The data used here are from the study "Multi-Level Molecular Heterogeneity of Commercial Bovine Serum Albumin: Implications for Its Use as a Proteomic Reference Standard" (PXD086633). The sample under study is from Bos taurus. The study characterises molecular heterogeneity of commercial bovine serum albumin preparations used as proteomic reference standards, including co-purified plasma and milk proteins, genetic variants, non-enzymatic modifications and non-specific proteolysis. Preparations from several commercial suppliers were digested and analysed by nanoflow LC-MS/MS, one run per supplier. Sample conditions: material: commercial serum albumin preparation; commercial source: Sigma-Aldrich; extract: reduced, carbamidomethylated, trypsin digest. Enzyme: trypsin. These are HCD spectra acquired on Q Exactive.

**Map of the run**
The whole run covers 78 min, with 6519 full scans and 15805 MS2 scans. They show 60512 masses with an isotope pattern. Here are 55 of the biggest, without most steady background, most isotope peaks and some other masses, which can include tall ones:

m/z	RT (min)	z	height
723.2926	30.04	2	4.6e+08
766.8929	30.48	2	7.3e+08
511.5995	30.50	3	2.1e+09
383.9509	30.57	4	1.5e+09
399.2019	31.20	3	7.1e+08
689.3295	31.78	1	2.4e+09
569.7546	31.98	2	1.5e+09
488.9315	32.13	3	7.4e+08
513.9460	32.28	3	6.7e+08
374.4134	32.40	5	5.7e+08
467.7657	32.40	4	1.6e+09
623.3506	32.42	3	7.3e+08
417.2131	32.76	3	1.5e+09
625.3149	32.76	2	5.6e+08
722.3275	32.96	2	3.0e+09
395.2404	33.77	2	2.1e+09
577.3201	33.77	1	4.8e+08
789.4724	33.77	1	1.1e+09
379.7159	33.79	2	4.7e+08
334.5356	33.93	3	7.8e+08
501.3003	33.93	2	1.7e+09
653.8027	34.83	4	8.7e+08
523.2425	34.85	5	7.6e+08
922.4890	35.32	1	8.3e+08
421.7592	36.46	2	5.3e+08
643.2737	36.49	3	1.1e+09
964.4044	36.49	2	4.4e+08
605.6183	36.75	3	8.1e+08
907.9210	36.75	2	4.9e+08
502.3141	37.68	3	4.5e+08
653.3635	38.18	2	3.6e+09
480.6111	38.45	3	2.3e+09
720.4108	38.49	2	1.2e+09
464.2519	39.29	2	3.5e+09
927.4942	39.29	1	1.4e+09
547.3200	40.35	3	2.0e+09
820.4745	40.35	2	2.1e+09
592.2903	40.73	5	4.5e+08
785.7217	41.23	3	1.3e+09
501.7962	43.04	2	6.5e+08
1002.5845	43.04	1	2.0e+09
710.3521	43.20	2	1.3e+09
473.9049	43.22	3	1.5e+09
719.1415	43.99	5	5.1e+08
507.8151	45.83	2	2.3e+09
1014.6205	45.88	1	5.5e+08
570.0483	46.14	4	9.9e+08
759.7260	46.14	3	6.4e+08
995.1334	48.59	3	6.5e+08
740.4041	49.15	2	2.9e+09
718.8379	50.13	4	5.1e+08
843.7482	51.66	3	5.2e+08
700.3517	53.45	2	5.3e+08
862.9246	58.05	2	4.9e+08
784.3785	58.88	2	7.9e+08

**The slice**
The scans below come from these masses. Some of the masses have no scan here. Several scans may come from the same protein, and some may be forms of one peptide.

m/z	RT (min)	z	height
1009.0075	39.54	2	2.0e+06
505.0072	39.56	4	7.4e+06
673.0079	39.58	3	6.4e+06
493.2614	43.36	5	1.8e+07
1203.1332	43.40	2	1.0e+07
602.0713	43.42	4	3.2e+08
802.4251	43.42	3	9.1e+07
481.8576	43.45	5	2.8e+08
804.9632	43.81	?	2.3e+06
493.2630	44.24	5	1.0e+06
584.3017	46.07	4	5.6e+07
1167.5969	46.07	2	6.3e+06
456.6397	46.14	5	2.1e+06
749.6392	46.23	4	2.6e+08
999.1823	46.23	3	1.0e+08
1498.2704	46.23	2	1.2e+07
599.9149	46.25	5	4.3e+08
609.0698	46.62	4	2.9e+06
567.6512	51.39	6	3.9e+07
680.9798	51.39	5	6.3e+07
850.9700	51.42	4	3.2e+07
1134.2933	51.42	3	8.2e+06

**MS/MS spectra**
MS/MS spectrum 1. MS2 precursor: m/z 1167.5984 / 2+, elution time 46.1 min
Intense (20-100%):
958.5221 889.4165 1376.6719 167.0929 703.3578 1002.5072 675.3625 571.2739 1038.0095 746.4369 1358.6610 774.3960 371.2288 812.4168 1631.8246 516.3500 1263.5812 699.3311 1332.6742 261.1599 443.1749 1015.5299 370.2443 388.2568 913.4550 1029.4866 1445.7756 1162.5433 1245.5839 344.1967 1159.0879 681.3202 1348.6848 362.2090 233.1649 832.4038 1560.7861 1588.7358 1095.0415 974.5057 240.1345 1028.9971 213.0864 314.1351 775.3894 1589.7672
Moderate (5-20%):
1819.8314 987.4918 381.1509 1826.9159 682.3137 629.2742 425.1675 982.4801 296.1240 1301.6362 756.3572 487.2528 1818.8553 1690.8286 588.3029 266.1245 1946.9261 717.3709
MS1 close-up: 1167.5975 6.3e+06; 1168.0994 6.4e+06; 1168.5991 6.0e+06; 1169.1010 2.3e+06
First choice: LFTFH(cam)ADIC(cam)TLPDTEKQIK
Reliability: moderate, 75%
Protein: Albumin (ALB, P02769), if the peptide is right
Peak identities: {"958.5221": "y(8)", "889.4165": "b(7)", "1376.6719": "b(11)", "703.3578": "b(5)", "1002.5072": "b(8)", "675.3625": "a(5)", "571.2739": "PDTEK internal", "1038.0095": "b(17)^2", "746.4369": "y(6)", "1358.6610": "b(11)-H2O", "774.3960": "b(6)", "371.2288": "y(3)-NH3", "1631.8246": "y(14)", "516.3500": "y(4)", "1263.5812": "b(10)", "699.3311": "PDTEKQ internal", "1332.6742": "y(11)", "261.1599": "b(2)", "443.1749": "PDTE internal", "370.2443": "y(3)-H2O", "388.2568": "y(3)", "913.4550": "y(15)^2", "1029.4866": "b(17)-NH3^2", "1445.7756": "y(12)", "1162.5433": "b(9)", "1245.5839": "b(10)-H2O", "344.1967": "b(3)-H2O", "1159.0879": "parent-NH3^2", "362.2090": "b(3)", "233.1649": "a(2)", "1560.7861": "y(13)", "1588.7358": "b(13)", "974.5057": "a(8)", "1028.9971": "b(17)-H2O^2", "213.0864": "PD internal", "314.1351": "PDT internal", "381.1509": "H(cam)AD internal", "296.1240": "PDT-H2O internal", "487.2528": "TEKQ internal", "1818.8553": "b(15)", "266.1245": "H(cam)A internal", "1946.9261": "b(16)"}

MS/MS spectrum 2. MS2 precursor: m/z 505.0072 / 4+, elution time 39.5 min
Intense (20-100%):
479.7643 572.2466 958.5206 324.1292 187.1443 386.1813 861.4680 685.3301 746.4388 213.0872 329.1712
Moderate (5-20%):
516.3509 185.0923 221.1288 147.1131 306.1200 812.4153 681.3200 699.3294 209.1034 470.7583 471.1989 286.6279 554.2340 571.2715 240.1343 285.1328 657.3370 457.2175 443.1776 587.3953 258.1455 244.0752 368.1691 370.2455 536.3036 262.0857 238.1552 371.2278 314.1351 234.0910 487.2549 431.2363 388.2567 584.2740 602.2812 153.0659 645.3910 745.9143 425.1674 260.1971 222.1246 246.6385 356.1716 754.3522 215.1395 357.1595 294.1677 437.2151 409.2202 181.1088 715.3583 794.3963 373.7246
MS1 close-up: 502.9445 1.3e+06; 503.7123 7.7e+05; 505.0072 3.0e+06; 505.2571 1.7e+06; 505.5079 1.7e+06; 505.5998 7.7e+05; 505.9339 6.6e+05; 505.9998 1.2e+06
First choice: TFHADIC(cam)TLPDTEKQIK
Reliability: very strong, 99%
Protein: Albumin (ALB, P02769)
Peak identities: {"479.7643": "y(8)^2", "572.2466": "b(5)", "958.5206": "y(8)", "324.1292": "HAD internal", "187.1443": "TL-CO internal", "386.1813": "b(3)", "861.4680": "y(7)", "685.3301": "b(6)", "746.4388": "y(6)", "213.0872": "PD internal", "516.3509": "y(4)", "185.0923": "PD-CO internal", "221.1288": "a(2)", "147.1131": "y(1)", "699.3294": "PDTEKQ internal", "209.1034": "HA internal", "470.7583": "y(8)-H2O^2", "471.1989": "FHAD internal", "286.6279": "b(5)^2", "554.2340": "b(5)-H2O", "571.2715": "PDTEK internal", "240.1343": "EK-H2O internal", "285.1328": "FH internal", "657.3370": "a(6)", "457.2175": "b(4)", "443.1776": "PDTE internal", "258.1455": "EK internal", "244.0752": "C(cam)T-H2O internal", "368.1691": "b(3)-H2O", "370.2455": "y(3)-H2O", "536.3036": "y(9)^2", "262.0857": "C(cam)T internal", "371.2278": "y(3)-NH3", "314.1351": "PDT internal", "234.0910": "C(cam)T-CO internal", "487.2549": "TEKQ internal", "431.2363": "y(7)^2", "388.2567": "y(3)", "645.3910": "y(5)", "260.1971": "y(2)", "356.1716": "FHA internal", "215.1395": "TL internal", "437.2151": "HADI internal", "181.1088": "HA-CO internal", "373.7246": "y(6)^2"}

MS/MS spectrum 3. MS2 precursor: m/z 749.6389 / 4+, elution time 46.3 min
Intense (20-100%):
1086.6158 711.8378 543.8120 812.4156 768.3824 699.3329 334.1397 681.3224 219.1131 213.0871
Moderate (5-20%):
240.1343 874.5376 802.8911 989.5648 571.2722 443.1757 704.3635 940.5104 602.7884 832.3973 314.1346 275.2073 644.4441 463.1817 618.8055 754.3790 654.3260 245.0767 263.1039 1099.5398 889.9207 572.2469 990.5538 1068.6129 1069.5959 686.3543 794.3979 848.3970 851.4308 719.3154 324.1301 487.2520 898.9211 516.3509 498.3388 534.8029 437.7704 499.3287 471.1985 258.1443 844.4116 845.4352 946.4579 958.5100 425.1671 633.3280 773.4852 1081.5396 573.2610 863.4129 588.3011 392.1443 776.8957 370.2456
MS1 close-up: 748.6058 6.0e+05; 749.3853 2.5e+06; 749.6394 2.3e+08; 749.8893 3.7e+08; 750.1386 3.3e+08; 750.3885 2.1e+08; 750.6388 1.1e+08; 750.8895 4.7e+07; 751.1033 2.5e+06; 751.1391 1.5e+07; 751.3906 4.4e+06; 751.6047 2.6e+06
First choice: AFDEKLFTFHADIC(cam)TLPDTEKQIKK
Reliability: very strong, 99%
Protein: Albumin (ALB, P02769)
Peak identities: {"1086.6158": "y(9)", "711.8378": "b(12)^2", "543.8120": "y(9)^2", "768.3824": "b(13)^2", "699.3329": "PDTEKQ internal", "334.1397": "b(3)", "219.1131": "b(2)", "213.0871": "PD internal", "240.1343": "EK-H2O internal", "874.5376": "y(7)", "989.5648": "y(8)", "571.2722": "PDTEK internal", "443.1757": "PDTE internal", "704.3635": "b(6)", "314.1346": "PDT internal", "275.2073": "y(2)", "644.4441": "y(5)", "463.1817": "b(4)", "618.8055": "b(10)^2", "654.3260": "b(11)^2", "245.0767": "DE internal", "263.1039": "FD internal", "1099.5398": "b(9)", "889.9207": "b(15)-H2O^2", "1068.6129": "y(9)-H2O", "1069.5959": "y(9)-NH3", "686.3543": "b(6)-H2O", "848.3970": "b(14)^2", "851.4308": "b(7)", "324.1301": "HAD internal", "487.2520": "TEKQ internal", "898.9211": "b(15)^2", "516.3509": "y(4)", "498.3388": "y(4)-H2O", "534.8029": "y(9)-H2O^2", "437.7704": "y(7)^2", "499.3287": "y(4)-NH3", "471.1985": "FHAD internal", "258.1443": "EK internal", "946.4579": "b(16)-H2O^2", "773.4852": "y(6)", "1081.5396": "b(9)-H2O", "392.1443": "FDE internal", "370.2456": "KQI internal"}

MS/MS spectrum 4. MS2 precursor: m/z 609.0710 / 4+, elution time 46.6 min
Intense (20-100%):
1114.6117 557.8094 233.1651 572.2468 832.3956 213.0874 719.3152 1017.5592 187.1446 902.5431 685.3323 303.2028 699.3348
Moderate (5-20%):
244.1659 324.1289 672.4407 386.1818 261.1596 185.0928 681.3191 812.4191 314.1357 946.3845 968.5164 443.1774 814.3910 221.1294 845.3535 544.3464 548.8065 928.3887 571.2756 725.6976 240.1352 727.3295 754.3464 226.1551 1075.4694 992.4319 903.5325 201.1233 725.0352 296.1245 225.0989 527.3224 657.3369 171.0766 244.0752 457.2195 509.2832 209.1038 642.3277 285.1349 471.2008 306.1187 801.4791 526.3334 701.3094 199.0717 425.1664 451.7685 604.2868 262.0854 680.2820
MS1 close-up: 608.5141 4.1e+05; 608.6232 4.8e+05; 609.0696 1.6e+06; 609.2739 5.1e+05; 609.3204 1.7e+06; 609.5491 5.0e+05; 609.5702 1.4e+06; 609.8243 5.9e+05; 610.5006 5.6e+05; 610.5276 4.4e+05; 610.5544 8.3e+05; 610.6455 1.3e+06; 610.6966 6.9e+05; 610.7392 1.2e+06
First choice: LFTFHADIC(cam)TLPDTEKQIK(fo)K
Reliability: strong, 90%
Protein: Albumin (ALB, P02769)
Peak identities: {"1114.6117": "y(9)", "557.8094": "y(9)^2", "233.1651": "a(2)", "832.3956": "b(7)", "213.0874": "PD internal", "1017.5592": "y(8)", "303.2028": "y(2)", "699.3348": "PDTEKQ internal", "324.1289": "HAD internal", "672.4407": "y(5)", "386.1818": "TFH internal", "261.1596": "b(2)", "185.0928": "PD-CO internal", "314.1357": "PDT internal", "443.1774": "PDTE internal", "814.3910": "b(7)-H2O", "544.3464": "y(4)", "548.8065": "y(9)-H2O^2", "571.2756": "PDTEK internal", "725.0352": "y(18)^3", "296.1245": "PDT-H2O internal", "527.3224": "y(4)-NH3", "244.0752": "C(cam)T-H2O internal", "457.2195": "TFHA internal", "209.1038": "HA internal", "642.3277": "y(16)^3", "285.1349": "FH internal", "471.2008": "FHAD internal", "801.4791": "y(6)", "526.3334": "y(4)-H2O", "451.7685": "y(7)^2", "262.0854": "C(cam)T internal"}

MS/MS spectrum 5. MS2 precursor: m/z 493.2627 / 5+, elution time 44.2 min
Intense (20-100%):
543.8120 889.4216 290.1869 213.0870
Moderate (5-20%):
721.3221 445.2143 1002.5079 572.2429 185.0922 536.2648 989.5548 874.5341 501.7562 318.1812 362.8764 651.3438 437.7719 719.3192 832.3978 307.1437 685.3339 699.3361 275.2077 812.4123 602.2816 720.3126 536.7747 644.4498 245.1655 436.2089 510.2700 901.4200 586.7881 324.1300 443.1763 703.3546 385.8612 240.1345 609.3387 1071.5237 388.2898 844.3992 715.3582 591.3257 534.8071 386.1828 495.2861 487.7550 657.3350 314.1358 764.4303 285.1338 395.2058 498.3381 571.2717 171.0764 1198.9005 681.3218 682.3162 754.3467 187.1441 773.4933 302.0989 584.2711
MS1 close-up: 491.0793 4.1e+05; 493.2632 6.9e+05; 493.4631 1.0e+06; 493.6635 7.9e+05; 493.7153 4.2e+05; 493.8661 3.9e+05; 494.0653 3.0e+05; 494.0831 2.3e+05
Compared with scan 3, the neutral mass is about 533.25 Da lighter. Recurring here: scan 3's y(2), y(5), y(6), y(7), y(7)^2, y(8) and y(9)^2. Moved by the same mass, divided by the ion's charge: that scan's b(7) to 318.1812 (b(2) here), b(12)^2 to 445.2143 (b(7)^2 here), b(13)^2 to 501.7562 (b(8)^2 here).
First choice: (cam)-LFTFHADIC(cam)TLPDTEKQIKK
Reliability: moderate, 70%
Protein: Albumin (ALB, P02769), if the peptide is right
Peak identities: {"543.8120": "y(9)^2", "889.4216": "b(7)", "290.1869": "a(2)", "213.0870": "PD internal", "445.2143": "b(7)^2", "1002.5079": "b(8)", "185.0922": "PD-CO internal", "989.5548": "y(8)", "874.5341": "y(7)", "501.7562": "b(8)^2", "318.1812": "b(2)", "362.8764": "y(9)^3", "437.7719": "y(7)^2", "699.3361": "PDTEKQ internal", "275.2077": "y(2)", "644.4498": "y(5)", "436.2089": "b(7)-H2O^2", "324.1300": "HAD internal", "443.1763": "PDTE internal", "703.3546": "b(5)", "388.2898": "y(3)", "534.8071": "y(9)-H2O^2", "386.1828": "TFH internal", "495.2861": "y(8)^2", "314.1358": "PDT internal", "285.1338": "FH internal", "498.3381": "y(4)-H2O", "571.2717": "PDTEK internal", "773.4933": "y(6)"}

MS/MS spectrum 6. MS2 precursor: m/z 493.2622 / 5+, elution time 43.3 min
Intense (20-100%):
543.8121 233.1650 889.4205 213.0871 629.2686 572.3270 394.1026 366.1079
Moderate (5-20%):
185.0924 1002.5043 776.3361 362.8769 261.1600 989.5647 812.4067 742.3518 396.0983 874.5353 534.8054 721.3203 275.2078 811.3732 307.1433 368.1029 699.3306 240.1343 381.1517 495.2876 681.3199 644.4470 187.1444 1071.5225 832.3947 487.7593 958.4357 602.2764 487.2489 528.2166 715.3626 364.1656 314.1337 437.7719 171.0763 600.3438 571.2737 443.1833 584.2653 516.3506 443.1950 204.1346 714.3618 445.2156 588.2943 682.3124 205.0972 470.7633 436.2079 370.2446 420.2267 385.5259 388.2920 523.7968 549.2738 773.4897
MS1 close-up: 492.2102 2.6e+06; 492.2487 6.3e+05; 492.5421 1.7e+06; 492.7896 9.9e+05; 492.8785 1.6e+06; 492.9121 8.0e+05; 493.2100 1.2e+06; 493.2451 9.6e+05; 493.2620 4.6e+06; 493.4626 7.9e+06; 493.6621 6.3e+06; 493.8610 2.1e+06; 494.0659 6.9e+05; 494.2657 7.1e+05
Against scan 3, this peptide measures about 533.25 Da lighter. Recurring here: that scan's y(2), y(4), y(5), y(6), y(7), y(7)^2, y(8) and y(9)^2. Moved by the same mass, divided by the ion's charge: that scan's b(12)^2 to 445.2156 (b(7)^2 here).
First choice: LFTFH(cam)ADIC(cam)TLPDTEKQIKK
Reliability: weak, 55%
Alternatives: LFTFHAD(cam)IC(cam)TLPDTEKQIKK, very weak, 10%; (cam)-LFTFHADIC(cam)TLPDTEKQIKK, very weak, 5%
Protein: Albumin (ALB, P02769), if the peptide is right
Peak identities, assuming the first: {"543.8121": "y(9)^2", "233.1650": "a(2)", "889.4205": "b(7)", "213.0871": "PD internal", "185.0924": "PD-CO internal", "1002.5043": "b(8)", "362.8769": "y(9)^3", "261.1600": "b(2)", "989.5647": "y(8)", "874.5353": "y(7)", "534.8054": "y(9)-H2O^2", "275.2078": "y(2)", "699.3306": "PDTEKQ internal", "381.1517": "H(cam)AD internal", "495.2876": "y(8)^2", "644.4470": "y(5)", "487.2489": "TEKQ internal", "528.2166": "FH(cam)AD internal", "314.1337": "PDT internal", "437.7719": "y(7)^2", "571.2737": "PDTEK internal", "516.3506": "y(4)", "445.2156": "b(7)^2", "436.2079": "b(7)-H2O^2", "370.2446": "KQI internal", "388.2920": "y(3)", "773.4897": "y(6)"}

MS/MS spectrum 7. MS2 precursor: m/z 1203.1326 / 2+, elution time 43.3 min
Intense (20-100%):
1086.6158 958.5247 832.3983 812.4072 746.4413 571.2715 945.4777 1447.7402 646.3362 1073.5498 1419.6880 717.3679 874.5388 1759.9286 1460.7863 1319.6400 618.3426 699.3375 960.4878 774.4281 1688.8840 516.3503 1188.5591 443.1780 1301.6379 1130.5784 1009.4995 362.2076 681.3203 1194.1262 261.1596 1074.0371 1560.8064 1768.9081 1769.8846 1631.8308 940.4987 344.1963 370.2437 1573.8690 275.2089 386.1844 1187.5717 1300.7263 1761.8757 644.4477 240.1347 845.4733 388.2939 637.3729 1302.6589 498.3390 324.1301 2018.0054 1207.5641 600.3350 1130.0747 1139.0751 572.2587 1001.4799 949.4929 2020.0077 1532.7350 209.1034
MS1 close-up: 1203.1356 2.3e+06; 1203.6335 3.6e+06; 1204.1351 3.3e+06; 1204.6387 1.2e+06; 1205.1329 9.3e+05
Compared with scan 4, the neutral mass is about 28.00 Da lighter. Shared peaks include that scan's b(2) and b(7). Moved by the same mass: scan 4's y(4) to 516.3503, y(5) to 644.4477, y(9) to 1086.6158.
First choice: LFTFHADIC(cam)TLPDTEKQIKK
Reliability: very strong, 99%
Protein: Albumin (ALB, P02769)
Peak identities: {"1086.6158": "y(9)", "832.3983": "b(7)", "571.2715": "PDTEK internal", "945.4777": "b(8)", "646.3362": "b(5)", "717.3679": "b(6)", "874.5388": "y(7)", "1759.9286": "y(15)", "1460.7863": "y(12)", "1319.6400": "b(11)", "618.3426": "a(5)", "1688.8840": "y(14)", "516.3503": "y(4)", "1188.5591": "b(10)-H2O", "443.1780": "PDTE internal", "1301.6379": "b(11)-H2O", "1130.5784": "b(19)^2 iso1", "1009.4995": "b(17)^2", "362.2076": "b(3)", "1194.1262": "parent-H2O^2", "261.1596": "b(2)", "940.4987": "y(16)-NH3^2", "344.1963": "b(3)-H2O", "370.2437": "KQI internal", "1573.8690": "y(13)", "275.2089": "y(2)", "386.1844": "TFH internal", "1300.7263": "y(11)", "644.4477": "y(5)", "388.2939": "y(3)", "498.3390": "y(4)-H2O", "324.1301": "HAD internal", "2018.0054": "b(17)", "1130.0747": "b(19)^2", "209.1034": "HA internal"}

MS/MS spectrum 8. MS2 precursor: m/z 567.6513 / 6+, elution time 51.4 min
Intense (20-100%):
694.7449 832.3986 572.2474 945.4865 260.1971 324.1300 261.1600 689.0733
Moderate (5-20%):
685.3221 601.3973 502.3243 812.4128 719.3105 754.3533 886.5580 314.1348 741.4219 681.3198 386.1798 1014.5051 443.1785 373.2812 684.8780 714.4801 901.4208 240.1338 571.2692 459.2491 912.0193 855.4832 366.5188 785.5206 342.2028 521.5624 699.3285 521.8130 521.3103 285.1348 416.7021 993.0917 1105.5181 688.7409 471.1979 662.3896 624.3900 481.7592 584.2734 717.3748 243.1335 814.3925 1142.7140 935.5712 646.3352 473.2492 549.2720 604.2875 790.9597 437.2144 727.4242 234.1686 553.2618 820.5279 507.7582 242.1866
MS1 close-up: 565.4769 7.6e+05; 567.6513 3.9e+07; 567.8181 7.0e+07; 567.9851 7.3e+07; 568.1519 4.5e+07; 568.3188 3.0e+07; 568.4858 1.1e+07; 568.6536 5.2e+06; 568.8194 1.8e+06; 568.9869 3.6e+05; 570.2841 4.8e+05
Compared with scan 7, the neutral mass is about 995.61 Da heavier. Shared peaks include scan 7's b(2), b(5), b(6), b(7) and b(8).
First choice: LFTFHADIC(cam)TLPDTEKQIKKQTALVELLK
Reliability: very strong, 99%
Protein: Albumin (ALB, P02769)
Peak identities: {"694.7449": "y(18)^3", "832.3986": "b(7)", "945.4865": "b(8)", "260.1971": "y(2)", "324.1300": "HAD internal", "261.1600": "b(2)", "601.3973": "y(5)", "502.3243": "y(4)", "886.5580": "y(8)", "314.1348": "PDT internal", "386.1798": "TFH internal", "443.1785": "PDTE internal", "373.2812": "y(3)", "714.4801": "y(6)", "571.2692": "PDTEK internal", "785.5206": "y(7)", "342.2028": "LVE internal", "699.3285": "PDTEKQ internal", "285.1348": "FH internal", "416.7021": "b(7)^2", "993.0917": "y(17)^2", "1105.5181": "b(9)", "471.1979": "FHAD internal", "662.3896": "y(17)^3", "717.3748": "b(6)", "243.1335": "EL internal", "814.3925": "b(7)-H2O", "1142.7140": "y(10)", "935.5712": "y(16)^2", "646.3352": "b(5)", "473.2492": "b(8)^2", "437.2144": "HADI internal", "553.2618": "b(9)^2", "820.5279": "y(14)^2", "242.1866": "y(2)-H2O"}

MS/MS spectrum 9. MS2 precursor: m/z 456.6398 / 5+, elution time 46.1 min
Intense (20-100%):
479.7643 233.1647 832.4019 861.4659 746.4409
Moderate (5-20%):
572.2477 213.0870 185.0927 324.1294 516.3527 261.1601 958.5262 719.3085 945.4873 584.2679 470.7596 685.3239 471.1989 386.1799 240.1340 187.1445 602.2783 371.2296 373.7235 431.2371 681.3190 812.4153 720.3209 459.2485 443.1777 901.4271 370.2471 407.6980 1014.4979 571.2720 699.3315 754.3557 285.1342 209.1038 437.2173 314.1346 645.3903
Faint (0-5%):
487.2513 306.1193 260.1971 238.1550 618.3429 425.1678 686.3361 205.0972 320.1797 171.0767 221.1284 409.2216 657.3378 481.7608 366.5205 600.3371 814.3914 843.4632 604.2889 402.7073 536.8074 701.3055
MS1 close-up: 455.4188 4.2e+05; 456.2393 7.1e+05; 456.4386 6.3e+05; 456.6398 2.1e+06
First choice: LFTFHADIC(cam)TLPDTEKQIK picked at isotope +2
Reliability: very strong, 99%
Protein: Albumin (ALB, P02769)
Peak identities: {"479.7643": "y(8)^2", "233.1647": "a(2)", "832.4019": "b(7)", "861.4659": "y(7)", "746.4409": "y(6)", "213.0870": "PD internal", "185.0927": "PD-CO internal", "324.1294": "HAD internal", "516.3527": "y(4)", "261.1601": "b(2)", "958.5262": "y(8)", "945.4873": "b(8)", "470.7596": "y(8)-H2O^2", "471.1989": "FHAD internal", "386.1799": "TFH internal", "371.2296": "y(3)-NH3", "373.7235": "y(6)^2", "431.2371": "y(7)^2", "443.1777": "PDTE internal", "370.2471": "y(3)-H2O", "407.6980": "b(7)-H2O^2", "571.2720": "PDTEK internal", "699.3315": "PDTEKQ internal", "285.1342": "FH internal", "209.1038": "HA internal", "437.2173": "HADI internal", "314.1346": "PDT internal", "645.3903": "y(5)", "487.2513": "TEKQ internal", "260.1971": "y(2)", "320.1797": "y(8)^3", "814.3914": "b(7)-H2O", "843.4632": "y(7)-H2O"}

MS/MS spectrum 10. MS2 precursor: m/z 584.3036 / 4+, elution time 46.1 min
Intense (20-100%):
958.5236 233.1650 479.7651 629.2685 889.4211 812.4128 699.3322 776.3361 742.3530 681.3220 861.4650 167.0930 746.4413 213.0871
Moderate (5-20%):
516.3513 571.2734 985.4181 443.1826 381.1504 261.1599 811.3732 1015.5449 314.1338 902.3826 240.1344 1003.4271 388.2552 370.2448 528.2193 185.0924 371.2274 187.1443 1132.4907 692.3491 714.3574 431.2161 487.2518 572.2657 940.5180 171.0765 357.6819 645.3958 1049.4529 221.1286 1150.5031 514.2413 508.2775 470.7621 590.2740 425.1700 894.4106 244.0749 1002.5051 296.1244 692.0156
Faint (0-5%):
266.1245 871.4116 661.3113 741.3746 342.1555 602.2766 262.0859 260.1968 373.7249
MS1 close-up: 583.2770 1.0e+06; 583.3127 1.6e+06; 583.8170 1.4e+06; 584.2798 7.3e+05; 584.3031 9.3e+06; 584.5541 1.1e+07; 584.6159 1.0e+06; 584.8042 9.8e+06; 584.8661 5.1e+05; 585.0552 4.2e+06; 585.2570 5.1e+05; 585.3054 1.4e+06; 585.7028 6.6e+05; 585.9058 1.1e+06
Against scan 2, the neutral mass is about 317.19 Da heavier. Shared peaks include that scan's y(3), y(4), y(5), y(6), y(6)^2, y(7), y(8) and y(8)^2. Shifted by that mass: scan 2's b(5) to 889.4211 (b(7) here), b(6) to 1002.5051 (b(8) here).
First choice: LFTFH(cam)ADIC(cam)TLPDTEKQIK
Reliability: weak, 55%
Alternatives: LFTFHAD(cam)IC(cam)TLPDTEKQIK, very weak, 15%; (cam)-LFTFHADIC(cam)TLPDTEKQIK, very weak, 5%
Protein: Albumin (ALB, P02769), if the peptide is right
Peak identities, assuming the first: {"958.5236": "y(8)", "233.1650": "a(2)", "479.7651": "y(8)^2", "889.4211": "b(7)", "699.3322": "PDTEKQ internal", "861.4650": "y(7)", "746.4413": "y(6)", "213.0871": "PD internal", "516.3513": "y(4)", "571.2734": "PDTEK internal", "381.1504": "H(cam)AD internal", "261.1599": "b(2)", "314.1338": "PDT internal", "388.2552": "y(3)", "370.2448": "y(3)-H2O", "528.2193": "FH(cam)AD internal", "185.0924": "PD-CO internal", "371.2274": "y(3)-NH3", "692.3491": "y(17)^3 iso1", "487.2518": "TEKQ internal", "940.5180": "y(8)-H2O", "645.3958": "y(5)", "514.2413": "TFH(cam)A internal", "470.7621": "y(8)-H2O^2", "590.2740": "FTFH(cam) internal", "244.0749": "C(cam)T-H2O internal", "1002.5051": "b(8)", "296.1244": "PDT-H2O internal", "692.0156": "y(17)^3", "266.1245": "H(cam)A internal", "871.4116": "b(7)-H2O", "342.1555": "FH(cam) internal", "262.0859": "C(cam)T internal", "260.1968": "y(2)", "373.7249": "y(6)^2"}

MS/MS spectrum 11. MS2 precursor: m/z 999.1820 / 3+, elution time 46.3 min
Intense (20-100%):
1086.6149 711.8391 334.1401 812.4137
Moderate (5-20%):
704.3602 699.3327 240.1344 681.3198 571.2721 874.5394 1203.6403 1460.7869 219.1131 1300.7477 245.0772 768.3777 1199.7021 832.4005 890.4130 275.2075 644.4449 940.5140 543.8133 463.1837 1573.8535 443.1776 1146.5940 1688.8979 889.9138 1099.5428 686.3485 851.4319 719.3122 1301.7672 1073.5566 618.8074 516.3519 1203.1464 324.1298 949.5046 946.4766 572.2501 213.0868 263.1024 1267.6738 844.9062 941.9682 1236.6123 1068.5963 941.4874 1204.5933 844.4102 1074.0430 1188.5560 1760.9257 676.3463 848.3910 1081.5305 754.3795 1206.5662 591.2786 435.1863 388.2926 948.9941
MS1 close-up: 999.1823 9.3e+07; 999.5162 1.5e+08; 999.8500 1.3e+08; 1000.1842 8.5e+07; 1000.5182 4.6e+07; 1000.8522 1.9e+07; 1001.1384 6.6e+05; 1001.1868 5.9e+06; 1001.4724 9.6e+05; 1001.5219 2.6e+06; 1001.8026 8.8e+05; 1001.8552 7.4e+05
The same neutral mass as scan 3, in a different charge state and at about the same time. The peaks in common include that scan's b(13)^2, b(14)^2, y(2), y(4), y(5), y(7), y(9) and y(9)^2.
First choice: AFDEKLFTFHADIC(cam)TLPDTEKQIKK
Reliability: very strong, 99%
Protein: Albumin (ALB, P02769)
Peak identities: {"1086.6149": "y(9)", "711.8391": "b(12)^2", "334.1401": "b(3)", "704.3602": "b(6)", "699.3327": "PDTEKQ internal", "571.2721": "PDTEK internal", "874.5394": "y(7)", "1203.6403": "y(20)^2 iso1", "1460.7869": "y(12)", "219.1131": "b(2)", "1300.7477": "y(11)", "245.0772": "DE internal", "768.3777": "b(13)^2", "1199.7021": "y(10)", "890.4130": "b(15)-NH3^2", "275.2075": "y(2)", "644.4449": "y(5)", "543.8133": "y(9)^2", "463.1837": "b(4)", "1573.8535": "y(13)", "443.1776": "PDTE internal", "1146.5940": "y(19)^2", "1688.8979": "y(14)", "889.9138": "b(15)-H2O^2", "1099.5428": "b(9)", "686.3485": "b(6)-H2O", "851.4319": "b(7)", "618.8074": "b(10)^2", "516.3519": "y(4)", "1203.1464": "y(20)^2", "324.1298": "HAD internal", "213.0868": "PD internal", "263.1024": "FD internal", "1236.6123": "b(10)", "1068.5963": "y(9)-H2O", "848.3910": "b(14)^2", "1081.5305": "b(9)-H2O", "591.2786": "b(5)", "435.1863": "a(4)", "388.2926": "y(3)", "948.9941": "y(16)^2"}

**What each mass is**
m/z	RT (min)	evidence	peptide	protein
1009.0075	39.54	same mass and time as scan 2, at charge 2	TFHADIC(cam)TLPDTEKQIK	ALB
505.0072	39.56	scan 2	TFHADIC(cam)TLPDTEKQIK	ALB
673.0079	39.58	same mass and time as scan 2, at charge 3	TFHADIC(cam)TLPDTEKQIK	ALB
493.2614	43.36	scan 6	LFTFH(cam)ADIC(cam)TLPDTEKQIKK (uncertain)	ALB, if the peptide is right
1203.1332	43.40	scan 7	LFTFHADIC(cam)TLPDTEKQIKK	ALB
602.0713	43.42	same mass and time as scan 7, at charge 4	LFTFHADIC(cam)TLPDTEKQIKK	ALB
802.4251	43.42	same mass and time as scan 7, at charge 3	LFTFHADIC(cam)TLPDTEKQIKK	ALB
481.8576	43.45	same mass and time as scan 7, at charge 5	LFTFHADIC(cam)TLPDTEKQIKK	ALB
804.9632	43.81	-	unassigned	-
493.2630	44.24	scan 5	(cam)-LFTFHADIC(cam)TLPDTEKQIKK (uncertain)	ALB, if the peptide is right
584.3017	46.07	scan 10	LFTFH(cam)ADIC(cam)TLPDTEKQIK (uncertain)	ALB, if the peptide is right
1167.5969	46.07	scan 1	LFTFH(cam)ADIC(cam)TLPDTEKQIK (uncertain)	ALB, if the peptide is right
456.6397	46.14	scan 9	LFTFHADIC(cam)TLPDTEKQIK picked at isotope +2	ALB
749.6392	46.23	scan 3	AFDEKLFTFHADIC(cam)TLPDTEKQIKK	ALB
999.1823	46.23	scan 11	AFDEKLFTFHADIC(cam)TLPDTEKQIKK	ALB
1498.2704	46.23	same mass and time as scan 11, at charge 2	AFDEKLFTFHADIC(cam)TLPDTEKQIKK	ALB
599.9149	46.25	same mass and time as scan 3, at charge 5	AFDEKLFTFHADIC(cam)TLPDTEKQIKK	ALB
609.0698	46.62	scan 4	LFTFHADIC(cam)TLPDTEKQIK(fo)K	ALB
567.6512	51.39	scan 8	LFTFHADIC(cam)TLPDTEKQIKKQTALVELLK	ALB
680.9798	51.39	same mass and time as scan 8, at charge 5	LFTFHADIC(cam)TLPDTEKQIKKQTALVELLK	ALB
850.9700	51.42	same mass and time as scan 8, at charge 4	LFTFHADIC(cam)TLPDTEKQIKKQTALVELLK	ALB
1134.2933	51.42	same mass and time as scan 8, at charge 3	LFTFHADIC(cam)TLPDTEKQIKKQTALVELLK	ALB

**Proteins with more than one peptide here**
- Scans 2, 3, 4, 7, 8, 9 and 11: 5 peptides of Albumin (ALB, P02769). These scans cover residues 524-557 of its 607 residues. Scans 1, 5, 6 and 10 may belong here too.